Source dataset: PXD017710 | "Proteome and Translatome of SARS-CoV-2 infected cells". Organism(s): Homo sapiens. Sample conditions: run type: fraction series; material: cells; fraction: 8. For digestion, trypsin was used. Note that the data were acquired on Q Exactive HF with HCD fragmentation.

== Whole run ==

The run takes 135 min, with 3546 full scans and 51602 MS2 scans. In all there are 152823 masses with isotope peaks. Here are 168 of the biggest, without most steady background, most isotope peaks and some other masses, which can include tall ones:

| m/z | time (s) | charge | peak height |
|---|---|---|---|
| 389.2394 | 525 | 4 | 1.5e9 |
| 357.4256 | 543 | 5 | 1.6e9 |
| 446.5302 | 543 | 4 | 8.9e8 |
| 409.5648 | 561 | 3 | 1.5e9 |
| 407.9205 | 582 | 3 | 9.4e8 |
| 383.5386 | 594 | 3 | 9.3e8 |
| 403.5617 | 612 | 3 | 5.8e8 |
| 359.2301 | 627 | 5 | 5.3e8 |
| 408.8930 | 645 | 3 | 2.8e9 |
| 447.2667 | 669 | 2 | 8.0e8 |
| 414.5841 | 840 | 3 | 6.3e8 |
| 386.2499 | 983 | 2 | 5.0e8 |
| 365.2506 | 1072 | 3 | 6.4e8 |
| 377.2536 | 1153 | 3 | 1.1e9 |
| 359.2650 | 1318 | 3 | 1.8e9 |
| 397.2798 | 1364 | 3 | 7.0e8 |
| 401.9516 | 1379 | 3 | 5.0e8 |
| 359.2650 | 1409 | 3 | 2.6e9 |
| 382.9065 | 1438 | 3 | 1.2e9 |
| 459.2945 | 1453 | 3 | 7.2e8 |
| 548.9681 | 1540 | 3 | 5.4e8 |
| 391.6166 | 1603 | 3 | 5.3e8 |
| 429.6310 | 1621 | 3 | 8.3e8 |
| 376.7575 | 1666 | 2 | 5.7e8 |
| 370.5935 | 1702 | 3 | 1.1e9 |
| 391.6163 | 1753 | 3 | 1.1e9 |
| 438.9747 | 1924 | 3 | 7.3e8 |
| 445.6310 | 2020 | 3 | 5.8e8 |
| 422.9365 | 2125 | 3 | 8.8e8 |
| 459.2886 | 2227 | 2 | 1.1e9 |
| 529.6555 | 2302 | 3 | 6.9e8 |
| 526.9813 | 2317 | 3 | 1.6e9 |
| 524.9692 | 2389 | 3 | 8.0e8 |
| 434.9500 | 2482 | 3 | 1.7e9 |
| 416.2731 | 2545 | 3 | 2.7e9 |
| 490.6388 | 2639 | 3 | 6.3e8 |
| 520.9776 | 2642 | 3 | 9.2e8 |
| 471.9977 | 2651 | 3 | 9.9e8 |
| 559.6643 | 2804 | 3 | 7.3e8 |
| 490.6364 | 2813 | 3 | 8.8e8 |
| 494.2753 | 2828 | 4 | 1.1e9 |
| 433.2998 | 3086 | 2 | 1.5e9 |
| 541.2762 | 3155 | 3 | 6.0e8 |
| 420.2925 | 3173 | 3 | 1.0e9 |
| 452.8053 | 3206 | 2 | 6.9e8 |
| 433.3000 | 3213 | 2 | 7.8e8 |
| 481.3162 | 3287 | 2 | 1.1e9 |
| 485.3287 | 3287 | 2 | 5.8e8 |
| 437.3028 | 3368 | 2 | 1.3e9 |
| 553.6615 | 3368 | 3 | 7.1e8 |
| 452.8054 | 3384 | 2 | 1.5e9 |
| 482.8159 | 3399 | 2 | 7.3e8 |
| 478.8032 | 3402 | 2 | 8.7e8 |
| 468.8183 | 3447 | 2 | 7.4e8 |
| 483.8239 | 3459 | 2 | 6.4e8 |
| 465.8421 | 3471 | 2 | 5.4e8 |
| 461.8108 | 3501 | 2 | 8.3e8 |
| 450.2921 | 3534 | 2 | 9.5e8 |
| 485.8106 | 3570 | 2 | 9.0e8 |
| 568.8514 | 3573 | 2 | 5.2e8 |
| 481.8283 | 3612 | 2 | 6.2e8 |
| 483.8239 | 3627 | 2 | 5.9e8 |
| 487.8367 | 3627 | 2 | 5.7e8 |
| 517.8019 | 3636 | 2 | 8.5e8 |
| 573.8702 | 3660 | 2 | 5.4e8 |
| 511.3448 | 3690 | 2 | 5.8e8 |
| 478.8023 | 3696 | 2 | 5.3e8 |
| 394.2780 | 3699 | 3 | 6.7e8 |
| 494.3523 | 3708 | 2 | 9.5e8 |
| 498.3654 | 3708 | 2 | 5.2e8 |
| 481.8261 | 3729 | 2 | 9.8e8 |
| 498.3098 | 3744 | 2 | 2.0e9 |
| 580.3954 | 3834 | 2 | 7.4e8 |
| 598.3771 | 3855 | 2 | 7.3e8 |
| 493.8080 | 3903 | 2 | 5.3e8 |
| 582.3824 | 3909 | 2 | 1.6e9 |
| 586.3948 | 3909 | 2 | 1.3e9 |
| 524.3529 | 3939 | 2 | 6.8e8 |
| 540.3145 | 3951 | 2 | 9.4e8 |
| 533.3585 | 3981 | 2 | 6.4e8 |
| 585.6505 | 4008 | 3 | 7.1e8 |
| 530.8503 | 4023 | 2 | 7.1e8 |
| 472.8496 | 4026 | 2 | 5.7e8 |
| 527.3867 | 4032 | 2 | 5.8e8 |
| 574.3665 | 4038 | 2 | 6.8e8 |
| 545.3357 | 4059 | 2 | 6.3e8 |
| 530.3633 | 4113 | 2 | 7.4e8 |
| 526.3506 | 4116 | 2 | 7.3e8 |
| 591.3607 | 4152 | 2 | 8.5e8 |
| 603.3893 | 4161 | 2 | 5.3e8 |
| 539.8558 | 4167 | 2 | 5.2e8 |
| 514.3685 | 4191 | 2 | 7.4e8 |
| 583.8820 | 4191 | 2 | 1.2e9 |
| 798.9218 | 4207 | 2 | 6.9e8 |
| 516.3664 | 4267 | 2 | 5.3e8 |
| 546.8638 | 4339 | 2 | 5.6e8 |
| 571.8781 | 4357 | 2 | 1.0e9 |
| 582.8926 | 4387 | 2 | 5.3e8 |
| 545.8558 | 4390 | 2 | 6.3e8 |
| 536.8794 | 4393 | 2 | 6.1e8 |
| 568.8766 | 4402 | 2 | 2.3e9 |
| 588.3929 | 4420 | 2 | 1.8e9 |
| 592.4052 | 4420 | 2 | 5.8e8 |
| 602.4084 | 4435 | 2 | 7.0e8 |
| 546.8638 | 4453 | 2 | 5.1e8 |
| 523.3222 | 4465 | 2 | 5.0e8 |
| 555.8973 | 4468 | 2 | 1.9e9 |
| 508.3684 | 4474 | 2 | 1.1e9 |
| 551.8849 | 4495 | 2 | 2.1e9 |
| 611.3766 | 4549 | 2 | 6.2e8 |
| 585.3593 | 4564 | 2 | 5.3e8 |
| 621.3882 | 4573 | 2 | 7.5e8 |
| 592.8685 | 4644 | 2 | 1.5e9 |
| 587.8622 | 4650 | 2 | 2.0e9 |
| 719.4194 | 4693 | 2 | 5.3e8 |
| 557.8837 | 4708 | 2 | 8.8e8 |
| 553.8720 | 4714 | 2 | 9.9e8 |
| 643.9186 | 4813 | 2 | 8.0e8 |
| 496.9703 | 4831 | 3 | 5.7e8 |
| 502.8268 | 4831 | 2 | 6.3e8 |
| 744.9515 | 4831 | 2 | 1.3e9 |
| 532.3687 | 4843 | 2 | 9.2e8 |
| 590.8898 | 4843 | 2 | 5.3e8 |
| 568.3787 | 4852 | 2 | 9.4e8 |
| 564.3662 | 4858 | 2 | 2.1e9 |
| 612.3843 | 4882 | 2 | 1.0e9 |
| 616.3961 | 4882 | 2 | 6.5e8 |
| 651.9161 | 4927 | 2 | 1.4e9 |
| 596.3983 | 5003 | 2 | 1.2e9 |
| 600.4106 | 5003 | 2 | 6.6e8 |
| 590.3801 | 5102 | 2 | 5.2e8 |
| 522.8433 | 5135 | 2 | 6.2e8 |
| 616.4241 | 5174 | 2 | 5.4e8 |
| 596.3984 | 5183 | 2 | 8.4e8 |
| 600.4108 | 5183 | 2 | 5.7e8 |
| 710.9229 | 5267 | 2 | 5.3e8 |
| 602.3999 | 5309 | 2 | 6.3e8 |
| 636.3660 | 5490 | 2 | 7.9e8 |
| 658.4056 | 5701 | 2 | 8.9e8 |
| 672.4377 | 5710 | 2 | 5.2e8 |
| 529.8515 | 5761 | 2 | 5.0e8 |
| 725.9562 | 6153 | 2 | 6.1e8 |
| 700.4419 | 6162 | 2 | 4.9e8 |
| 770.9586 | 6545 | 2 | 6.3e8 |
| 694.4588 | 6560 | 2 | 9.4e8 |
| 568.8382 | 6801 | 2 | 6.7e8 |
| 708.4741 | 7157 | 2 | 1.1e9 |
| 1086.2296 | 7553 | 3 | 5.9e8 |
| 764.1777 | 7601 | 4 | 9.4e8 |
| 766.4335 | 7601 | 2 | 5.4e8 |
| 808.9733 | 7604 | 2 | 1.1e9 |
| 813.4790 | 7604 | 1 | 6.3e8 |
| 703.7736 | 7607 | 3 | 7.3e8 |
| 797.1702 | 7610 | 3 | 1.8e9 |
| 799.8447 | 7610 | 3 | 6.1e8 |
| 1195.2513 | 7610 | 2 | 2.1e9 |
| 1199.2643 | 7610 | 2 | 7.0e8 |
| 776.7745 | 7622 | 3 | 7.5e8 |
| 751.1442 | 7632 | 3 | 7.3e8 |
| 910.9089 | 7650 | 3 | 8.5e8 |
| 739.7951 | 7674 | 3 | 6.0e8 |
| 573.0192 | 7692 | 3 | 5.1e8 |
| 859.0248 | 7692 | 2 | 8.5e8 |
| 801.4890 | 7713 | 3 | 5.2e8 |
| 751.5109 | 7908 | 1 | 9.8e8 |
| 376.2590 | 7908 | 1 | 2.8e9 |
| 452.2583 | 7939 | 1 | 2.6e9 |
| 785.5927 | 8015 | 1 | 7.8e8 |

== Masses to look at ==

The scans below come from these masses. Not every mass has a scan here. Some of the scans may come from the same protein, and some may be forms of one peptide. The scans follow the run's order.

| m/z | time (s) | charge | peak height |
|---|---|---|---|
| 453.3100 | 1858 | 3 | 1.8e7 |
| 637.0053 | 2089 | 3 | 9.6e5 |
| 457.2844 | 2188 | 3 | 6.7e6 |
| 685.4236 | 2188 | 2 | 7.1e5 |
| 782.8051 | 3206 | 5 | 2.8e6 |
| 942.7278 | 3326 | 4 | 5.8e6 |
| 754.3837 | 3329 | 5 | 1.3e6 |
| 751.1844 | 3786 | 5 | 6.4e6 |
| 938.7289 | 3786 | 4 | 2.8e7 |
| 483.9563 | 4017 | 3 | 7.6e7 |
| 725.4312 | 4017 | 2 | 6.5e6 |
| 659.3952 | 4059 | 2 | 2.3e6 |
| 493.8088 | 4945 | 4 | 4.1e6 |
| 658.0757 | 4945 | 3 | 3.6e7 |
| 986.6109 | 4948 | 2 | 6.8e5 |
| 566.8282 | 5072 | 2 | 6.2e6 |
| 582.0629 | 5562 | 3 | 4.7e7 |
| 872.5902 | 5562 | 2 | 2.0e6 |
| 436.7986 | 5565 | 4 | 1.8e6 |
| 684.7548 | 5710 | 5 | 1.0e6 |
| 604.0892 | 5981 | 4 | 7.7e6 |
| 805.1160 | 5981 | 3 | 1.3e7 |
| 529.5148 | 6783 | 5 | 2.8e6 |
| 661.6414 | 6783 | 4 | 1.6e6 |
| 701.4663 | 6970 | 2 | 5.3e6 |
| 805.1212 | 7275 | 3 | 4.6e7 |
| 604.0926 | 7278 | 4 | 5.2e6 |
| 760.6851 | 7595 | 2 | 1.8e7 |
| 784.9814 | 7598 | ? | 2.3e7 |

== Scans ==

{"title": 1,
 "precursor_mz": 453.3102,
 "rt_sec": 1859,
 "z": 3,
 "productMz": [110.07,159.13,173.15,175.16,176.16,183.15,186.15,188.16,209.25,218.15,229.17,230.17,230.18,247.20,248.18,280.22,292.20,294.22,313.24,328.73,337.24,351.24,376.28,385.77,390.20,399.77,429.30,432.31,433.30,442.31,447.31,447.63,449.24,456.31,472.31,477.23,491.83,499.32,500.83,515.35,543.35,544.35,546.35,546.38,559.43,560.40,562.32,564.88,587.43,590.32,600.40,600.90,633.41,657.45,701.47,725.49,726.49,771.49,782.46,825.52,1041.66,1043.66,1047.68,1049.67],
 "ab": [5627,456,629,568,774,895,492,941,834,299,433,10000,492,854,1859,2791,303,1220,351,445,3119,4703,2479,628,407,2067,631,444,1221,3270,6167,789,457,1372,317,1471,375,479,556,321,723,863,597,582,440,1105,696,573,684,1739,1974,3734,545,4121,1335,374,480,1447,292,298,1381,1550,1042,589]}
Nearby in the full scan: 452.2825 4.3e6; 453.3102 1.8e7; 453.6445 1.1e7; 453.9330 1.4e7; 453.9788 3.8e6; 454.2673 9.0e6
First choice: none found

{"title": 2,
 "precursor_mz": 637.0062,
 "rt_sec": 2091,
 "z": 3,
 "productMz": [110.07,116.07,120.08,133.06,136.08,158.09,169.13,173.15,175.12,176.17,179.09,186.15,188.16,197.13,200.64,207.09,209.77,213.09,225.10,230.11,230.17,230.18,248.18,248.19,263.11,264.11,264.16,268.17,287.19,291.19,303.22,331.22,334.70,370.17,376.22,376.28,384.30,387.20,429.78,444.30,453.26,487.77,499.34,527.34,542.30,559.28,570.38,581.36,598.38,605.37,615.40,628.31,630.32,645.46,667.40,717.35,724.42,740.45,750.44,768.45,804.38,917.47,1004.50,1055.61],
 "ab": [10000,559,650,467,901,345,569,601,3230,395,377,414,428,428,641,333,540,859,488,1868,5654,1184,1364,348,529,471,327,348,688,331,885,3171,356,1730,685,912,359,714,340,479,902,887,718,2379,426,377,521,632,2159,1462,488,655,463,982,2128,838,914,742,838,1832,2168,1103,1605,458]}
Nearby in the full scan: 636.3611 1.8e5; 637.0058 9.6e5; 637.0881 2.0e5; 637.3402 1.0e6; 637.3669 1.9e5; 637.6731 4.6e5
First choice: [TMT6plex]-TPVAS[Dehydrated]THSISSAATPDR
Certainty: 80%
Other possibilities: [TMT6plex]-TPVAST[Dehydrated]HSISSAATPDR 10%
Annotation for the leading candidate:
175.12	y1
387.20	y3
559.28	y5
630.32	y6
717.35	y7
804.38	y8
917.47	y9
1004.50	y10
331.22	b1
527.34	b3
598.38	b4
667.40	b5
768.45	b6
453.26	b7++
158.09	y1-NH3
370.17	y3-NH3
750.44	b6-H2O
487.77	b8-H2O++
303.22	a1
499.34	a3
570.38	a4
740.45	a6
169.13	int. PV-CO
197.13	int. PV
207.09	int. HS-H2O
213.09	int. PD
225.10	int. HS
230.11	int. SAA
268.17	int. PVA
110.07	immonium H
230.17	intact tag

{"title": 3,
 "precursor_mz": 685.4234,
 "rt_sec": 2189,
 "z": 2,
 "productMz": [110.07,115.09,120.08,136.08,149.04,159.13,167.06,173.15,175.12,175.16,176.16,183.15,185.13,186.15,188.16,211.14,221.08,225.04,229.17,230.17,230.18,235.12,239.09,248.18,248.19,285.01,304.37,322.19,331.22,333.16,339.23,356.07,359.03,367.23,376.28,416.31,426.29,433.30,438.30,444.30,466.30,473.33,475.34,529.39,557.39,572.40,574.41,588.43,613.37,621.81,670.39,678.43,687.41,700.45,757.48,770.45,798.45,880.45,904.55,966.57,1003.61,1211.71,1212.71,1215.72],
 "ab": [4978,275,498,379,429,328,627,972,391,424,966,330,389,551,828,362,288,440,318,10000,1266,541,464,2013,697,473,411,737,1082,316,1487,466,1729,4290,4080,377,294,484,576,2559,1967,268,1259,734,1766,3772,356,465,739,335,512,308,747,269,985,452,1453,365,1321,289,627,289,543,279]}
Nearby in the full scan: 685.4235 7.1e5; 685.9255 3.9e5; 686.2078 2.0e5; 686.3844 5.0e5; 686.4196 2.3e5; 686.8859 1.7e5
First choice: [TMT6plex]-HVFGQPVK[TMT6plex]
Certainty: 99%
Annotation:
376.28	y1
475.34	y2
572.40	y3
700.45	y4
757.48	y5
904.55	y6
1003.61	y7
367.23	b1
466.30	b2
613.37	b3
670.39	b4
798.45	b5
339.23	a1
438.30	a2
770.45	a5
333.16	int. FGQ
110.07	immonium H
120.08	immonium F
230.17	intact tag

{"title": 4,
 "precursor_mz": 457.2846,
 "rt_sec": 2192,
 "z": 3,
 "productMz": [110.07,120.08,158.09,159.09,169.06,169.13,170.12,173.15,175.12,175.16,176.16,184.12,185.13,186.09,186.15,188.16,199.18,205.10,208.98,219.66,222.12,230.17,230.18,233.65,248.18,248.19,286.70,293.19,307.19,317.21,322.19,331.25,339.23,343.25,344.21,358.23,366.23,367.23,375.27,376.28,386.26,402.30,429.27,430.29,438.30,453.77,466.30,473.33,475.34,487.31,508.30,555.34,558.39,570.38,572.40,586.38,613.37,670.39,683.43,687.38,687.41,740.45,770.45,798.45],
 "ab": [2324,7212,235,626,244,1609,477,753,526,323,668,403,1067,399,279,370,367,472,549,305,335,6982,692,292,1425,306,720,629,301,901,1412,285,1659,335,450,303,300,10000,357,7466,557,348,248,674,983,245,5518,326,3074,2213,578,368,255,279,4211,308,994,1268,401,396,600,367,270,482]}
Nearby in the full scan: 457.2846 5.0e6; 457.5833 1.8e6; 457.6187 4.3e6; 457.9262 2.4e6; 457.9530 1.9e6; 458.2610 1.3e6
Same neutral mass as scan 3, at another charge and at about the same time. Recurring here: that scan's b1, b2, b3, b4, b5, y1, y2 and y3.
First choice: [TMT6plex]-HVFGQPVK[TMT6plex]
Certainty: 99%
Annotation:
376.28	y1
475.34	y2
572.40	y3
286.70	y3++
367.23	b1
184.12	b1++
466.30	b2
233.65	b2++
613.37	b3
307.19	b3++
670.39	b4
798.45	b5
683.43	y4-NH3
740.45	y5-NH3
339.23	a1
438.30	a2
770.45	a5
158.09	int. GQ-CO
186.09	int. GQ
205.10	int. FG
110.07	immonium H
120.08	immonium F
230.17	intact tag

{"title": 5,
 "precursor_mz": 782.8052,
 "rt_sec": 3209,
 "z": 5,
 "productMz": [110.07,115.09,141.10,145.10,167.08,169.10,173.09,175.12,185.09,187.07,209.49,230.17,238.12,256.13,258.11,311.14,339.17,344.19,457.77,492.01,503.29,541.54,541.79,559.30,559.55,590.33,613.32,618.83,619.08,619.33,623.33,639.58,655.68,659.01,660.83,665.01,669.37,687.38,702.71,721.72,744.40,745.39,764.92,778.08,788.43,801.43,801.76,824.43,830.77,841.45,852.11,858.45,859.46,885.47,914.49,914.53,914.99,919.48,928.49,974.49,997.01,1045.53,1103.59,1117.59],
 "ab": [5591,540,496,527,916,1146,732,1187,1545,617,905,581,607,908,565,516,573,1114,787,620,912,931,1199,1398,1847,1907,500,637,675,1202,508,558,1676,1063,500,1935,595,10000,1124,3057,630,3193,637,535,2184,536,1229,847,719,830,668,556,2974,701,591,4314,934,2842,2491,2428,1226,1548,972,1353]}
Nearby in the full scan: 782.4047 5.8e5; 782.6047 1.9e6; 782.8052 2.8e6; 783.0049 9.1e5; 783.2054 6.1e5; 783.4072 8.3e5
First choice: [TMT6plex]-RNVLSDSRPAMAPGSSHLGAPASTTTAADATPSGSLAR at M+2
Certainty: 90%
Annotation:
175.12	y1
503.29	y5
590.33	y6
687.38	y7
344.19	y7++
788.43	y8
859.46	y9
974.49	y10
1045.53	y11
914.53	b6
457.77	b6++
841.45	b14++
928.49	b16++
619.33	b16+++
997.01	b17++
665.01	b17+++
702.71	b18+++
721.72	b19+++
1117.59	b20++
745.39	b20+++
801.43	b22+++
669.37	y7-H2O
919.48	b16-H2O++
141.10	int. PA-CO
145.10	int. TA-CO
167.08	int. PS-H2O
169.10	int. PA
173.09	int. TA
185.09	int. PS
187.07	int. AD
238.12	int. PAS-H2O
256.13	int. PAS
258.11	int. AAD
110.07	immonium H
230.17	intact tag
801.76	b22+++ M+1

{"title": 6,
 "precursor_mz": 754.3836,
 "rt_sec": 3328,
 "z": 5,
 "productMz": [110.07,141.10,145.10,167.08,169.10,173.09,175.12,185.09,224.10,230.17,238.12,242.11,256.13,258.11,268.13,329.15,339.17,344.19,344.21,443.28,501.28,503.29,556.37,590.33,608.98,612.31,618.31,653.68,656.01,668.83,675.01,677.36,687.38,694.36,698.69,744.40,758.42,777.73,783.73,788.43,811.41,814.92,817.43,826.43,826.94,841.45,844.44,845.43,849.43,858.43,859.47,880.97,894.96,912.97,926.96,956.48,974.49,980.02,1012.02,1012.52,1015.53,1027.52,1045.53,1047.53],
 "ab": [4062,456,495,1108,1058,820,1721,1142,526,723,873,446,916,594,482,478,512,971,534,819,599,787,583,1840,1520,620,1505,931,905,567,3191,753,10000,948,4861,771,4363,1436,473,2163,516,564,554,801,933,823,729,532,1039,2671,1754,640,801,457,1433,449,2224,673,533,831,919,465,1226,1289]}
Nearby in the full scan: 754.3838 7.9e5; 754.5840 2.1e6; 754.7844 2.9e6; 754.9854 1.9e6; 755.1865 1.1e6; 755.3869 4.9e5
First choice: [TMT6plex]-NVLSDSRPAM[Oxidation]APGSSHLGAPASTTTAADATPSGSLAR
Certainty: 99%
Annotation:
175.12	y1
503.29	y5
590.33	y6
687.38	y7
344.19	y7++
788.43	y8
859.47	y9
974.49	y10
1045.53	y11
344.21	b1
443.28	b2
556.37	b3
758.42	b5
501.28	b7++
694.36	b11++
814.92	b14++
858.43	b15++
926.96	b16++
618.31	b16+++
656.01	b17+++
1012.02	b18++
675.01	b18+++
1047.53	b19++
698.69	b19+++
783.73	b22+++
841.45	y9-H2O
956.48	y10-H2O
1027.52	y11-H2O
849.43	b15-H2O++
141.10	int. PA-CO
145.10	int. TA-CO
167.08	int. PS-H2O
169.10	int. PA
173.09	int. TA
185.09	int. PS
224.10	int. PGS-H2O
238.12	int. PAS-H2O
242.11	int. PGS
256.13	int. PAS
258.11	int. AAD
329.15	int. PGSS
110.07	immonium H
230.17	intact tag
1012.52	b18++ M+1

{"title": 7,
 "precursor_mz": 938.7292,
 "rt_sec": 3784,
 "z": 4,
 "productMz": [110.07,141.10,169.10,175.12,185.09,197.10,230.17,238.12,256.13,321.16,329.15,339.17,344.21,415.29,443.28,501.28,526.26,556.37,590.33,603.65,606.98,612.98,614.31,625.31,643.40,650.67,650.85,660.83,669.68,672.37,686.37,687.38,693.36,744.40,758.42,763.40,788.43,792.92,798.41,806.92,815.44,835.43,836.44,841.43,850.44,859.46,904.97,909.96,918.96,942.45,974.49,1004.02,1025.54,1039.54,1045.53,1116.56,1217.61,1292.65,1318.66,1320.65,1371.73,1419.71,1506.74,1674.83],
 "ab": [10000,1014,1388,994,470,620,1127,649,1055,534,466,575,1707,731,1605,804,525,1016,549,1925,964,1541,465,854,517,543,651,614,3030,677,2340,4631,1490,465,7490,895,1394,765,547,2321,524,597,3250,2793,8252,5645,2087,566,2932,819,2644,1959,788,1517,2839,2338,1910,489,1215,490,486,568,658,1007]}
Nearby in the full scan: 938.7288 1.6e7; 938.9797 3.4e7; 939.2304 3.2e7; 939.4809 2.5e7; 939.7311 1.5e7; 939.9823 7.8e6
Relative to scan 6, this peptide measures about 15.99 Da lighter. Recurring here: scan 6's b7++, y1, y6, y7, y8, y9, y10 and y11. Shifted by that mass, divided by the ion's charge: scan 6's b11++ to 686.37, b14++ to 806.92, b15++ to 850.44, b16++ to 918.96, b16+++ to 612.98.
First choice: [TMT6plex]-NVLSDSRPAMAPGSSHLGAPASTTTAADATPSGSLAR
Certainty: 99%
Annotation:
175.12	y1
590.33	y6
687.38	y7
788.43	y8
859.46	y9
974.49	y10
1045.53	y11
1116.56	y12
1217.61	y13
1318.66	y14
1419.71	y15
1506.74	y16
1674.83	y18
344.21	b1
443.28	b2
556.37	b3
643.40	b4
758.42	b5
501.28	b7++
650.85	b10++
1371.73	b11
686.37	b11++
763.40	b13++
806.92	b14++
850.44	b15++
918.96	b16++
612.98	b16+++
650.67	b17+++
1004.02	b18++
669.68	b18+++
1039.54	b19++
693.36	b19+++
841.43	b15-H2O++
909.96	b16-H2O++
415.29	a2
141.10	int. PA-CO
169.10	int. PA
185.09	int. PS
238.12	int. PAS-H2O
256.13	int. PAS
329.15	int. PGSS
110.07	immonium H
230.17	intact tag

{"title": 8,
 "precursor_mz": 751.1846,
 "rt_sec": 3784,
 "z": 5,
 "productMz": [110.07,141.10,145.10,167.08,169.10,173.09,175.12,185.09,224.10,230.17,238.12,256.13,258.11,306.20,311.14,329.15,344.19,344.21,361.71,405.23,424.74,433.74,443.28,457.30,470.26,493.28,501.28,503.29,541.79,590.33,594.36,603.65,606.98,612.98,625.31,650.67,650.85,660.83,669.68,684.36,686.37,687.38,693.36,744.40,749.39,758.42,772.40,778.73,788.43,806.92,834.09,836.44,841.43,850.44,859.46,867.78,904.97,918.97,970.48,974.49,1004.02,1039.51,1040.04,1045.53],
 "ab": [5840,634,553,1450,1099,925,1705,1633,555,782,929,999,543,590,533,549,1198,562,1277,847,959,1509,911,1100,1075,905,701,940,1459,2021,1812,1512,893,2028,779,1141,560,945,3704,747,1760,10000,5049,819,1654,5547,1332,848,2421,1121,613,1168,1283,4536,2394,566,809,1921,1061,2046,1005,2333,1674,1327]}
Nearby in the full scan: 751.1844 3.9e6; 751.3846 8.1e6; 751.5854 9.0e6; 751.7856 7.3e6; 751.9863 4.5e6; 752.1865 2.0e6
Same neutral mass as scan 7, at another charge and at about the same time. Shared peaks include scan 7's b19+++, y1, y6, y7, y8, y9, y10 and y11.
First choice: [TMT6plex]-NVLSDSRPAMAPGSSHLGAPASTTTAADATPSGSLAR
Certainty: 99%
Annotation:
175.12	y1
503.29	y5
590.33	y6
687.38	y7
344.19	y7++
788.43	y8
859.46	y9
974.49	y10
1045.53	y11
344.21	b1
443.28	b2
758.42	b5
501.28	b7++
650.85	b10++
686.37	b11++
806.92	b14++
850.44	b15++
918.97	b16++
612.98	b16+++
650.67	b17+++
1004.02	b18++
669.68	b18+++
693.36	b19+++
749.39	b21+++
841.43	b15-H2O++
141.10	int. PA-CO
145.10	int. TA-CO
167.08	int. PS-H2O
169.10	int. PA
173.09	int. TA
185.09	int. PS
238.12	int. PAS-H2O
256.13	int. PAS
258.11	int. AAD
329.15	int. PGSS
110.07	immonium H
230.17	intact tag

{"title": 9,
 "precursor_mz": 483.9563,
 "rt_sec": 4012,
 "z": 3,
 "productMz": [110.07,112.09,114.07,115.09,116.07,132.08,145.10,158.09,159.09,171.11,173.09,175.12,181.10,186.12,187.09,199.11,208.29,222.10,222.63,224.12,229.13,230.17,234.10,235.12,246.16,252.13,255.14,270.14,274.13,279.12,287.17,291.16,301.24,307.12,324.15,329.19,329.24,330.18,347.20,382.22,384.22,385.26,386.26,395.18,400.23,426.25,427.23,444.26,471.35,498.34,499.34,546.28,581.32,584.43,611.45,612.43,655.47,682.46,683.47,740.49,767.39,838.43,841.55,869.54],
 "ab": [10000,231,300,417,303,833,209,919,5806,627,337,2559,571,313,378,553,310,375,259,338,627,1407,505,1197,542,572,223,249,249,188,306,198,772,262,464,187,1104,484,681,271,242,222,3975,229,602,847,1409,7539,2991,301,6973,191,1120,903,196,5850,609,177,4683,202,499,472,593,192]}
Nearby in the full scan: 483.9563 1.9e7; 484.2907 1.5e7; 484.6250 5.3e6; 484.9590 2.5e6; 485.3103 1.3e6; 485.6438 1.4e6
First choice: [TMT6plex]-VGIIAWHPTAR
Certainty: 99%
Annotation:
175.12	y1
246.16	y2
347.20	y3
444.26	y4
222.63	y4++
581.32	y5
291.16	y5++
767.39	y6
838.43	y7
329.24	b1
386.26	b2
499.34	b3
612.43	b4
683.47	b5
869.54	b6
158.09	y1-NH3
229.13	y2-NH3
329.19	y3-H2O
330.18	y3-NH3
426.25	y4-H2O
427.23	y4-NH3
301.24	a1
471.35	a3
584.43	a4
655.47	a5
841.55	a6
145.10	int. TA-CO
171.11	int. GI
173.09	int. TA
181.10	int. PT-H2O
199.11	int. PT
235.12	int. HP
252.13	int. PTA-H2O
270.14	int. PTA
324.15	int. WH
395.18	int. AWH
110.07	immonium H
112.09	immonium R-NH3
159.09	immonium W
230.17	intact tag

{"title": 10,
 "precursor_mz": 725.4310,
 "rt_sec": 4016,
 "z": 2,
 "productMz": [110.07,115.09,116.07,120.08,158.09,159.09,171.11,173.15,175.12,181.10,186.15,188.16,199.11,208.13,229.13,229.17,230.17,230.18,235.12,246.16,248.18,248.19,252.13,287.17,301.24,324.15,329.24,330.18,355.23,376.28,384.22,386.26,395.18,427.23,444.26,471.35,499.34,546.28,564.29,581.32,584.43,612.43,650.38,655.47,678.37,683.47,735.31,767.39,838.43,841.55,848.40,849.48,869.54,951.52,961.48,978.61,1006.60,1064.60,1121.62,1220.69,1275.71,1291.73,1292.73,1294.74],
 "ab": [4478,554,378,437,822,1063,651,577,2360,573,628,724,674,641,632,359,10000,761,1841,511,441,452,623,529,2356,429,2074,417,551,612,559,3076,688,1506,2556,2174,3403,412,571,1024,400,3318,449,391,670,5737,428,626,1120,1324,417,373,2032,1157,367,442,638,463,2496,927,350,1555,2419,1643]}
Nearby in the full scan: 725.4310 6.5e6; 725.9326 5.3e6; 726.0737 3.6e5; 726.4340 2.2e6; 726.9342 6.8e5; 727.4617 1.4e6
The same neutral mass as scan 9, at another charge and at about the same time. Shared peaks include scan 9's b5, b6, y1, y2, y4, y5, y6 and y7.
First choice: [TMT6plex]-VGIIAWHPTAR
Certainty: 99%
Annotation:
175.12	y1
246.16	y2
444.26	y4
581.32	y5
767.39	y6
838.43	y7
951.52	y8
1064.60	y9
1121.62	y10
329.24	b1
386.26	b2
499.34	b3
612.43	b4
683.47	b5
869.54	b6
1006.60	b7
158.09	y1-NH3
229.13	y2-NH3
330.18	y3-NH3
427.23	y4-NH3
564.29	y5-NH3
301.24	a1
471.35	a3
584.43	a4
655.47	a5
841.55	a6
978.61	a7
171.11	int. GI
181.10	int. PT-H2O
199.11	int. PT
235.12	int. HP
324.15	int. WH
355.23	int. GIIA
395.18	int. AWH
110.07	immonium H
159.09	immonium W
230.17	intact tag

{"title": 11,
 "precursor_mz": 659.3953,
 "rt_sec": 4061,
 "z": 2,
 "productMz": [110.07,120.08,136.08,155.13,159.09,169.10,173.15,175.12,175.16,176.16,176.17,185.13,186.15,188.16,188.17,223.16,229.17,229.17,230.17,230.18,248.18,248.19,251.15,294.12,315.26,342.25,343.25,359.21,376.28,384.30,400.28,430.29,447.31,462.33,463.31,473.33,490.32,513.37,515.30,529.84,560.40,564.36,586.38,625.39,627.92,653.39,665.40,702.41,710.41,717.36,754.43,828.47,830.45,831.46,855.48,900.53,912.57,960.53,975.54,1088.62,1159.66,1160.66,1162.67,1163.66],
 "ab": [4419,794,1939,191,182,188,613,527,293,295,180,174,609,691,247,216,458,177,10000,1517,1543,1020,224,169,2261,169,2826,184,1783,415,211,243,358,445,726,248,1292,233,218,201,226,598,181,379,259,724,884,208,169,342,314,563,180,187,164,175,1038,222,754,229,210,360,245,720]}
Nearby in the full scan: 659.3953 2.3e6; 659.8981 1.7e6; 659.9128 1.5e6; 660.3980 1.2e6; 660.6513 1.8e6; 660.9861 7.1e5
First choice: [TMT6plex]-LFYTTSK[TMT6plex]
Certainty: 99%
Annotation:
376.28	y1
463.31	y2
564.36	y3
665.40	y4
828.47	y5
975.54	y6
343.25	b1
490.32	b2
653.39	b3
754.43	b4
855.48	b5
315.26	a1
462.33	a2
625.39	a3
120.08	immonium F
136.08	immonium Y
230.17	intact tag

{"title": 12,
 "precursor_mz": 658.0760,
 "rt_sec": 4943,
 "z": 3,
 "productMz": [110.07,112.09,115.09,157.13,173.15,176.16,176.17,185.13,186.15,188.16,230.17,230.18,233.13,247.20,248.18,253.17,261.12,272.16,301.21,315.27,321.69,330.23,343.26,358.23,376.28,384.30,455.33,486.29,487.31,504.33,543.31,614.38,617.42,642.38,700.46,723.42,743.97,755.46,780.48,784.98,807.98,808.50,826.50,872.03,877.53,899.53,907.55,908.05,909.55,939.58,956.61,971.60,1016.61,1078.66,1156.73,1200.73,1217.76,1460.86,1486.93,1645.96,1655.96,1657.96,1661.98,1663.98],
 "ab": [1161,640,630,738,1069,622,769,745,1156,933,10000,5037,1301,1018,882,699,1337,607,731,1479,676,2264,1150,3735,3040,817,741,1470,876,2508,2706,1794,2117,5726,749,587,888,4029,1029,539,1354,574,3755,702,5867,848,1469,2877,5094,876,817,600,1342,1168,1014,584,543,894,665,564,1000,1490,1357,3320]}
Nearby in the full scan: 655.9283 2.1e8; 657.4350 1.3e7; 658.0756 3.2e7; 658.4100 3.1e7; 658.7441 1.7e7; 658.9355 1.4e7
First choice: [TMT6plex]-QQGVLALRPYLQK[TMT6plex]
Certainty: 99%
Annotation:
376.28	y1
504.33	y2
617.42	y3
780.48	y4
877.53	y5
1217.76	y8
1486.93	y11
743.97	y11++
358.23	b1
486.29	b2
543.31	b3
642.38	b4
755.46	b5
826.50	b6
939.58	b7
487.31	y2-NH3
1016.61	y6-NH3
1200.73	y8-NH3
808.50	b6-H2O
1078.66	b8-NH3
330.23	a1
614.38	a4
157.13	int. LA-CO
185.13	int. LA
233.13	int. PY-CO
261.12	int. PY
112.09	immonium R-NH3
230.17	intact tag

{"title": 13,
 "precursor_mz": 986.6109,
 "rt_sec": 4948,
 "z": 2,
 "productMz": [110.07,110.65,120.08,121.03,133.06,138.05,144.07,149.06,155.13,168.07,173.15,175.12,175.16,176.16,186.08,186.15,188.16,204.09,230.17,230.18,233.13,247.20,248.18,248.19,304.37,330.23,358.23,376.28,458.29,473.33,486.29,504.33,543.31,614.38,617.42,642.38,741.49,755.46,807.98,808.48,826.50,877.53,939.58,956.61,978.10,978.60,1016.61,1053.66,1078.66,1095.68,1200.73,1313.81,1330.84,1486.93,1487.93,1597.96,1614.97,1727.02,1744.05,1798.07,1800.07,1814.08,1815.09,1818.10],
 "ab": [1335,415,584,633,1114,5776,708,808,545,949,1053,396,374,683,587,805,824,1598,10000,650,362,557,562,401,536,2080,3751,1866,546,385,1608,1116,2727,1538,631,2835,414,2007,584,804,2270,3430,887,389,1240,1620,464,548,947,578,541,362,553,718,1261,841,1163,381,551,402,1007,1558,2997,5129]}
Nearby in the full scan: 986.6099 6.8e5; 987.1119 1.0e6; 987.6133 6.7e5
The same neutral mass as scan 12, in a different charge state and at about the same time. Shared peaks include scan 12's b5, b6, b7, y1, y2, y3, y5 and y11.
First choice: [TMT6plex]-QQGVLALRPYLQK[TMT6plex]
Certainty: 99%
Annotation:
376.28	y1
504.33	y2
617.42	y3
877.53	y5
1330.84	y9
1486.93	y11
358.23	b1
486.29	b2
543.31	b3
642.38	b4
755.46	b5
826.50	b6
939.58	b7
1095.68	b8
1016.61	y6-NH3
1200.73	y8-NH3
1313.81	y9-NH3
1597.96	y12-NH3
1078.66	b8-NH3
330.23	a1
458.29	a2
614.38	a4
978.10	precursor-NH3++
230.17	intact tag
978.60	precursor-NH3++ M+1
1487.93	y11 M+1

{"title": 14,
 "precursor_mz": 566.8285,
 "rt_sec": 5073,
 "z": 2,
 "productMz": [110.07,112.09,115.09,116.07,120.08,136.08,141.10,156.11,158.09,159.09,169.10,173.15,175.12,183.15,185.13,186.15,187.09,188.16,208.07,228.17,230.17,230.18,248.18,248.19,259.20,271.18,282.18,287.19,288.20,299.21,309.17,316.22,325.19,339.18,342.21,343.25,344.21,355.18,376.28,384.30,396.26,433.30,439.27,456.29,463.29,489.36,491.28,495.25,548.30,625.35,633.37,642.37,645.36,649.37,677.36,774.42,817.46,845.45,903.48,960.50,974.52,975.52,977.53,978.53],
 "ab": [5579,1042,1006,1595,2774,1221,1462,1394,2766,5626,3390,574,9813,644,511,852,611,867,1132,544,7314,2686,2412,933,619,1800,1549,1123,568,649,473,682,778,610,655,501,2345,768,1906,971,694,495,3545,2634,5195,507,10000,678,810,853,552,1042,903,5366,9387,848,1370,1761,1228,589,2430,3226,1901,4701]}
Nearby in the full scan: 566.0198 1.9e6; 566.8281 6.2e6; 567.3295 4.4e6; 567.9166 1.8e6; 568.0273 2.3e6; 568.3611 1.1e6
First choice: [TMT6plex]-GGFWPALR
Certainty: 99%
Annotation:
175.12	y1
288.20	y2
456.29	y4
642.37	y5
287.19	b1
344.21	b2
491.28	b3
677.36	b4
774.42	b5
845.45	b6
158.09	y1-NH3
271.18	y2-NH3
342.21	y3-NH3
439.27	y4-NH3
625.35	y5-NH3
259.20	a1
316.22	a2
463.29	a3
649.37	a4
817.46	a6
141.10	int. PA-CO
169.10	int. PA
185.13	int. AL
282.18	int. PAL
355.18	int. WPA
112.09	immonium R-NH3
120.08	immonium F
159.09	immonium W
230.17	intact tag

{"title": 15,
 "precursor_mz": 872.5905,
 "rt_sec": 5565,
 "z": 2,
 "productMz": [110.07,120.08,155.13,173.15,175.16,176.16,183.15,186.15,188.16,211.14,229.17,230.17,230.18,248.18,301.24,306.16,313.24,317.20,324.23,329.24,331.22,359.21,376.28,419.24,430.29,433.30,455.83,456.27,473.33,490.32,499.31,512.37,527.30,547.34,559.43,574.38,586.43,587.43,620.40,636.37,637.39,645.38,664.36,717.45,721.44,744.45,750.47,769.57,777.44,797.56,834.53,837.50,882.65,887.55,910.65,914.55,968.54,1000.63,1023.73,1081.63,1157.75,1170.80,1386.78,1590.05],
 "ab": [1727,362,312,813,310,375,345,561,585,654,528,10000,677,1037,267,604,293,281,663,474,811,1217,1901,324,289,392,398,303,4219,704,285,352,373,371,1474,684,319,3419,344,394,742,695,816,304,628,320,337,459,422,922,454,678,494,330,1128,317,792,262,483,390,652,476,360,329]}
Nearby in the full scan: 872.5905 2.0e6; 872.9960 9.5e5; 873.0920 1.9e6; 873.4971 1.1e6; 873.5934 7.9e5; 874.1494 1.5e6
First choice: [TMT6plex]-K[TMT6plex]PLIIFTPK[TMT6plex]
Certainty: 99%
Annotation:
376.28	y1
473.33	y2
574.38	y3
721.44	y4
834.53	y5
1157.75	y8
587.43	b1
797.56	b3
910.65	b4
455.83	b4++
1023.73	b5
512.37	b5++
1170.80	b6
559.43	a1
769.57	a3
882.65	a4
324.23	int. PLI
120.08	immonium F
230.17	intact tag

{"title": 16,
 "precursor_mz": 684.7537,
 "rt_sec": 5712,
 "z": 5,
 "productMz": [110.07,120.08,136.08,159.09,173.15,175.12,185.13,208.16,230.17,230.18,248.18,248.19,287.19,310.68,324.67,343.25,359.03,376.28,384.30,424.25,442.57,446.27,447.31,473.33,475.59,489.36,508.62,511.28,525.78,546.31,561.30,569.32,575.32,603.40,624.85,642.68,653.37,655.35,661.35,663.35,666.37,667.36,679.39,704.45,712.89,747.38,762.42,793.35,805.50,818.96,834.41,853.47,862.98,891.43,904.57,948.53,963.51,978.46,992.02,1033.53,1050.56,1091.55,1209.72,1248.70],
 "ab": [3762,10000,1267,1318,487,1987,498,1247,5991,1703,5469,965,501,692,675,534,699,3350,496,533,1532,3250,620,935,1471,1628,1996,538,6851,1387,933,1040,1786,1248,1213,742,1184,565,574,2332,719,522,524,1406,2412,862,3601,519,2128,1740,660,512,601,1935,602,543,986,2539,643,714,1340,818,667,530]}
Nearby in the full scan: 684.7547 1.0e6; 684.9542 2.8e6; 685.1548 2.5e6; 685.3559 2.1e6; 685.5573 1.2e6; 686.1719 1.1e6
First choice: not identified

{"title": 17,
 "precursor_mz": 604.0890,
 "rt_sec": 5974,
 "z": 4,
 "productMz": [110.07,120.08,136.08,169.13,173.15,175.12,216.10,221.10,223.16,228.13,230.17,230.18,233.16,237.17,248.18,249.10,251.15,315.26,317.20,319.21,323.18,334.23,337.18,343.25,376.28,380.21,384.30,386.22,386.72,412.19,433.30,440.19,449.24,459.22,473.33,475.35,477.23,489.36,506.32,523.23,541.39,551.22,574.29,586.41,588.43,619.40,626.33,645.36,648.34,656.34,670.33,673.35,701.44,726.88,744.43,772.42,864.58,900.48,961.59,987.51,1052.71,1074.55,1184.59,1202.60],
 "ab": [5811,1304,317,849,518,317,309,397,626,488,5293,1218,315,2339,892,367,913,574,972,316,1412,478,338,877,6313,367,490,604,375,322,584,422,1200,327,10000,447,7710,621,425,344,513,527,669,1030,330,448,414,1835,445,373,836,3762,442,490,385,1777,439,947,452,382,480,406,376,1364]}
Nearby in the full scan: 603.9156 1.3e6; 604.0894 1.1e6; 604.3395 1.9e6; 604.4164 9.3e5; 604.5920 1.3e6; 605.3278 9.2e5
First choice: [TMT6plex]-SC[Carbamidomethyl]PVVQSSQHLFLDLPK[TMT6plex]
Certainty: 99%
Annotation:
376.28	y1
473.33	y2
237.17	y2++
586.41	y3
701.44	y4
961.59	y6
317.20	b1
477.23	b2
574.29	b3
673.35	b4
772.42	b5
900.48	b6
987.51	b7
1074.55	b8
1202.60	b9
670.33	b10++
726.88	b11++
459.22	b2-H2O
1184.59	b9-H2O
449.24	a2
645.36	a4
744.43	a5
216.10	int. QS
223.16	int. HL-CO
228.13	int. VQ
251.15	int. HL
440.19	int. SSQH
110.07	immonium H
120.08	immonium F
230.17	intact tag

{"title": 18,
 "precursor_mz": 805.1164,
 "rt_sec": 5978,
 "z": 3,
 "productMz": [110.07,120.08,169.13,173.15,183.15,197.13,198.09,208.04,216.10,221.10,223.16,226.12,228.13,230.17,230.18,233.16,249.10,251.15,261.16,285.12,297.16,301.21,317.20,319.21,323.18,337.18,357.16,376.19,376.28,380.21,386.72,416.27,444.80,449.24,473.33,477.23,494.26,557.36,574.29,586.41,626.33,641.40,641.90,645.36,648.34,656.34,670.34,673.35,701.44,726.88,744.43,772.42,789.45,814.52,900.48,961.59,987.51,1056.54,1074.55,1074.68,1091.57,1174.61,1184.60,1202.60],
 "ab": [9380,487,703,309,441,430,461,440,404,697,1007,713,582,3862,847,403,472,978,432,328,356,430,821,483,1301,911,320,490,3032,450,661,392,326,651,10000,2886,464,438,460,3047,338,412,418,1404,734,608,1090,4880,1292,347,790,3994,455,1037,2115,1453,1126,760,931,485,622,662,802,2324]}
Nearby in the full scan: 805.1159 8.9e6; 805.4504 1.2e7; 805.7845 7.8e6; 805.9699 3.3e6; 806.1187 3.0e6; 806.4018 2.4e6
The same neutral mass as scan 17, in a different charge state and at about the same time. The peaks in common include that scan's b9, b10++, b11++, y1, y2, y3, y4 and y6.
First choice: [TMT6plex]-SC[Carbamidomethyl]PVVQSSQHLFLDLPK[TMT6plex]
Certainty: 99%
Annotation:
376.28	y1
473.33	y2
586.41	y3
701.44	y4
814.52	y5
961.59	y6
1074.68	y7
317.20	b1
477.23	b2
574.29	b3
673.35	b4
772.42	b5
900.48	b6
987.51	b7
1074.55	b8
1202.60	b9
670.34	b10++
726.88	b11++
1056.54	b8-H2O
1184.60	b9-H2O
449.24	a2
645.36	a4
744.43	a5
1174.61	a9
169.13	int. PV-CO
197.13	int. PV
198.09	int. QS-H2O
216.10	int. QS
223.16	int. HL-CO
228.13	int. VQ
233.16	int. LF-CO
251.15	int. HL
261.16	int. LF
357.16	int. C[Carbamidomethyl]PV
376.19	int. FLD
110.07	immonium H
120.08	immonium F
230.17	intact tag

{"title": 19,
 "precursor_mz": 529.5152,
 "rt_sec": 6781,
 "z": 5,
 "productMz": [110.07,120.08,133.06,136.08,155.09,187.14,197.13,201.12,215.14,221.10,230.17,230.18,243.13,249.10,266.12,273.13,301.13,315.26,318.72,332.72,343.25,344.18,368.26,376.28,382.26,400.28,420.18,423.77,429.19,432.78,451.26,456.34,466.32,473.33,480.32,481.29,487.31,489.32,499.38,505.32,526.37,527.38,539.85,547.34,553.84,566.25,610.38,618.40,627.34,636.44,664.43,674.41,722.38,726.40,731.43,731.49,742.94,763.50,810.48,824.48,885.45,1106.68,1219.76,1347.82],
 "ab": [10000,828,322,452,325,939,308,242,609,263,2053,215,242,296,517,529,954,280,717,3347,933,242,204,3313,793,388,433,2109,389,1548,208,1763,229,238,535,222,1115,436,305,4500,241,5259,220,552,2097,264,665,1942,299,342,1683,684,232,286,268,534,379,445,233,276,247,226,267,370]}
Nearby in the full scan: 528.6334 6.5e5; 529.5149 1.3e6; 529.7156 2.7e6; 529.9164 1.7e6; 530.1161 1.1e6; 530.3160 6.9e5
First choice: [TMT6plex]-LLAHVTLELQHYHQLLEK[TMT6plex]
Certainty: 99%
Annotation:
376.28	y1
505.32	y2
618.40	y3
731.49	y4
343.25	b1
456.34	b2
527.38	b3
664.43	b4
332.72	b4++
763.50	b5
382.26	b5++
432.78	b6++
489.32	b7++
1106.68	b8
553.84	b8++
1219.76	b9
610.38	b9++
1347.82	b10
674.41	b10++
742.94	b11++
824.48	b12++
487.31	y2-H2O
423.77	b6-H2O++
480.32	b7-H2O++
315.26	a1
499.38	a3
636.44	a4
187.14	int. TL-CO
197.13	int. TL-H2O
201.12	int. VT
215.14	int. TL
243.13	int. LE
266.12	int. QH
273.13	int. HY-CO
301.13	int. HY
344.18	int. TLE
429.19	int. QHY
566.25	int. QHYH
110.07	immonium H
136.08	immonium Y
230.17	intact tag

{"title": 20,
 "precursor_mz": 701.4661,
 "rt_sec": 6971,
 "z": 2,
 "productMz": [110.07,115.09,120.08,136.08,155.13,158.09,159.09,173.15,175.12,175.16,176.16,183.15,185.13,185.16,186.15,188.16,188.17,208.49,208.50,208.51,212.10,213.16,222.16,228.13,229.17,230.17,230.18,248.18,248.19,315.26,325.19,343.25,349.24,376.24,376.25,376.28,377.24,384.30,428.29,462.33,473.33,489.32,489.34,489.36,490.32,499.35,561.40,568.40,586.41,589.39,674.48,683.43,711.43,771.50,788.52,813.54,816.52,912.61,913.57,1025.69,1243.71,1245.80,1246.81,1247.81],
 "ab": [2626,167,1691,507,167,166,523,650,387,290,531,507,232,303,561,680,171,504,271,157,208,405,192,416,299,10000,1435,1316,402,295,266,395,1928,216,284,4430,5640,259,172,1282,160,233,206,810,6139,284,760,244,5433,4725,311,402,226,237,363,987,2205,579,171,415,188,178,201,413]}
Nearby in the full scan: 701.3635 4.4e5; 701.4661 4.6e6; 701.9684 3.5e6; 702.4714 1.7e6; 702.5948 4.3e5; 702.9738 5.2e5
First choice: [TMT6plex]-FLVLNPIK[TMT6plex]
Certainty: 99%
Annotation:
376.28	y1
489.36	y2
586.41	y3
813.54	y5
912.61	y6
1025.69	y7
377.24	b1
490.32	b2
589.39	b3
816.52	b5
913.57	b6
568.40	y3-H2O
683.43	y4-NH3
349.24	a1
462.33	a2
561.40	a3
788.52	a5
185.16	int. LV-CO
212.10	int. NP
213.16	int. LV
228.13	int. LN
325.19	int. LNP
120.08	immonium F
230.17	intact tag

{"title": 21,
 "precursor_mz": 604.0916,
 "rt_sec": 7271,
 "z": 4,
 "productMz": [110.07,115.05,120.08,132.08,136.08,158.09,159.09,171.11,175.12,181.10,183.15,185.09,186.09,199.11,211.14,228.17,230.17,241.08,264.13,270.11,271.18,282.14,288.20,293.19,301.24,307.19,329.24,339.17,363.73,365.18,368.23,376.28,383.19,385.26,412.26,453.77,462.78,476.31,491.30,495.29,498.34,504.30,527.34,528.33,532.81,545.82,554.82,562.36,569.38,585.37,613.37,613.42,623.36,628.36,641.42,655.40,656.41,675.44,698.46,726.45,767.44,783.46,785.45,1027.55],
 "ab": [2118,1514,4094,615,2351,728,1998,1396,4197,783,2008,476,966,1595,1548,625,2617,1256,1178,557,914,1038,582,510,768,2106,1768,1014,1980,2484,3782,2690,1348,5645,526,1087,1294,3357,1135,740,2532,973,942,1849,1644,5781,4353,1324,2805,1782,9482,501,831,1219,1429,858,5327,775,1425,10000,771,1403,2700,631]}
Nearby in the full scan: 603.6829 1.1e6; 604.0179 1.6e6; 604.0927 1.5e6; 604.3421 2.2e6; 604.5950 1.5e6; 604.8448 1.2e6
First choice: [TMT6plex]-VFHLPTTTFIGGQESALPLR
Certainty: 99%
Annotation:
175.12	y1
288.20	y2
385.26	y3
498.34	y4
569.38	y5
656.41	y6
785.45	y7
1027.55	y10
329.24	b1
476.31	b2
613.37	b3
307.19	b3++
726.45	b4
363.73	b4++
412.26	b5++
462.78	b6++
158.09	y1-NH3
271.18	y2-NH3
368.23	y3-NH3
767.44	y7-H2O
453.77	b6-H2O++
504.30	b7-H2O++
554.82	b8-H2O++
628.36	b9-H2O++
301.24	a1
585.37	a3
698.46	a4
115.05	int. GG
171.11	int. IG
181.10	int. PT-H2O
183.15	int. LP-CO
186.09	int. GQ
199.11	int. PT
211.14	int. LP
110.07	immonium H
120.08	immonium F
230.17	intact tag

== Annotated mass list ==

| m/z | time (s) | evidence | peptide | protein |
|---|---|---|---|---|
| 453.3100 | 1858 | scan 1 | no label | - |
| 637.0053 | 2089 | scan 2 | [TMT6plex]-TPVAS[Dehydrated]THSISSAATPDR (site uncertain) | MARK3 |
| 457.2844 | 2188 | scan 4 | [TMT6plex]-HVFGQPVK[TMT6plex] | CORO1B |
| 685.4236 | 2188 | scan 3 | [TMT6plex]-HVFGQPVK[TMT6plex] | CORO1B |
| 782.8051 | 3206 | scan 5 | [TMT6plex]-RNVLSDSRPAMAPGSSHLGAPASTTTAADATPSGSLAR at M+2 | CORO1B |
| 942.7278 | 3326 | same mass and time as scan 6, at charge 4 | [TMT6plex]-NVLSDSRPAM[Oxidation]APGSSHLGAPASTTTAADATPSGSLAR | CORO1B |
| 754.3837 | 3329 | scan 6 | [TMT6plex]-NVLSDSRPAM[Oxidation]APGSSHLGAPASTTTAADATPSGSLAR | CORO1B |
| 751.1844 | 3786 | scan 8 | [TMT6plex]-NVLSDSRPAMAPGSSHLGAPASTTTAADATPSGSLAR | CORO1B |
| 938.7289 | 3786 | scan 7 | [TMT6plex]-NVLSDSRPAMAPGSSHLGAPASTTTAADATPSGSLAR | CORO1B |
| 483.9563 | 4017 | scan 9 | [TMT6plex]-VGIIAWHPTAR | CORO1B |
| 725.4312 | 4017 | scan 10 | [TMT6plex]-VGIIAWHPTAR | CORO1B |
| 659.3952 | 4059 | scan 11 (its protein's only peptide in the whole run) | [TMT6plex]-LFYTTSK[TMT6plex] | DHX37 (rests on one peptide) |
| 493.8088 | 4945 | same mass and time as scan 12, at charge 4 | [TMT6plex]-QQGVLALRPYLQK[TMT6plex] | MARS1 |
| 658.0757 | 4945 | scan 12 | [TMT6plex]-QQGVLALRPYLQK[TMT6plex] | MARS1 |
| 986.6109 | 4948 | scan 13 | [TMT6plex]-QQGVLALRPYLQK[TMT6plex] | MARS1 |
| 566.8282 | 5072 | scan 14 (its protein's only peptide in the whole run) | [TMT6plex]-GGFWPALR | PXMP2 (rests on one peptide) |
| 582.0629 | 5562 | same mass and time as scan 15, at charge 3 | [TMT6plex]-K[TMT6plex]PLIIFTPK[TMT6plex] | OGDH (or a close relative) |
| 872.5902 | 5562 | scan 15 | [TMT6plex]-K[TMT6plex]PLIIFTPK[TMT6plex] | OGDH (or a close relative) |
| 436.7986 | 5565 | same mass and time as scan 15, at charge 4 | [TMT6plex]-K[TMT6plex]PLIIFTPK[TMT6plex] | OGDH (or a close relative) |
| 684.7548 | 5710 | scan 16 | no label | - |
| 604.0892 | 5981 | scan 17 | [TMT6plex]-SC[Carbamidomethyl]PVVQSSQHLFLDLPK[TMT6plex] | MARS1 |
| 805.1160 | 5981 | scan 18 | [TMT6plex]-SC[Carbamidomethyl]PVVQSSQHLFLDLPK[TMT6plex] | MARS1 |
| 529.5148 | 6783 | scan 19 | [TMT6plex]-LLAHVTLELQHYHQLLEK[TMT6plex] | MARS1 |
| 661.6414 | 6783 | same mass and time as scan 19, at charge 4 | [TMT6plex]-LLAHVTLELQHYHQLLEK[TMT6plex] | MARS1 |
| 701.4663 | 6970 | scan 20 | [TMT6plex]-FLVLNPIK[TMT6plex] | MARK3 |
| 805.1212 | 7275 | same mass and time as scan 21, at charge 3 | [TMT6plex]-VFHLPTTTFIGGQESALPLR | OGDH |
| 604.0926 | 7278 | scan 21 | [TMT6plex]-VFHLPTTTFIGGQESALPLR | OGDH |
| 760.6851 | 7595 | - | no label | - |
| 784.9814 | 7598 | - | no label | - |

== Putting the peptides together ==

- Scans 2 and 20: 2 peptides of MAP/microtubule affinity-regulating kinase 3 (MARK3, P27448). These scans cover residues 287-294 and 536-552 of its 753 residues.
- Scans 3, 4, 5, 6, 7, 8, 9 and 10: 4 peptides of Coronin-1B (CORO1B, Q9BR76). These scans cover residues 14-21, 135-145 and 409-446 of its 489 residues.
- Scans 12, 13, 17, 18 and 19: 3 peptides of Methionine--tRNA ligase, cytoplasmic (MARS1, P56192). These scans cover residues 192-204, 440-456 and 681-698 of its 900 residues.
- Scans 15 and 21: 2 peptides of 2-oxoglutarate dehydrogenase complex component E1 (OGDH, Q02218). These scans cover residues 185-204 and 852-860 of its 1023 residues. 1 of the peptides could also come from a close relative.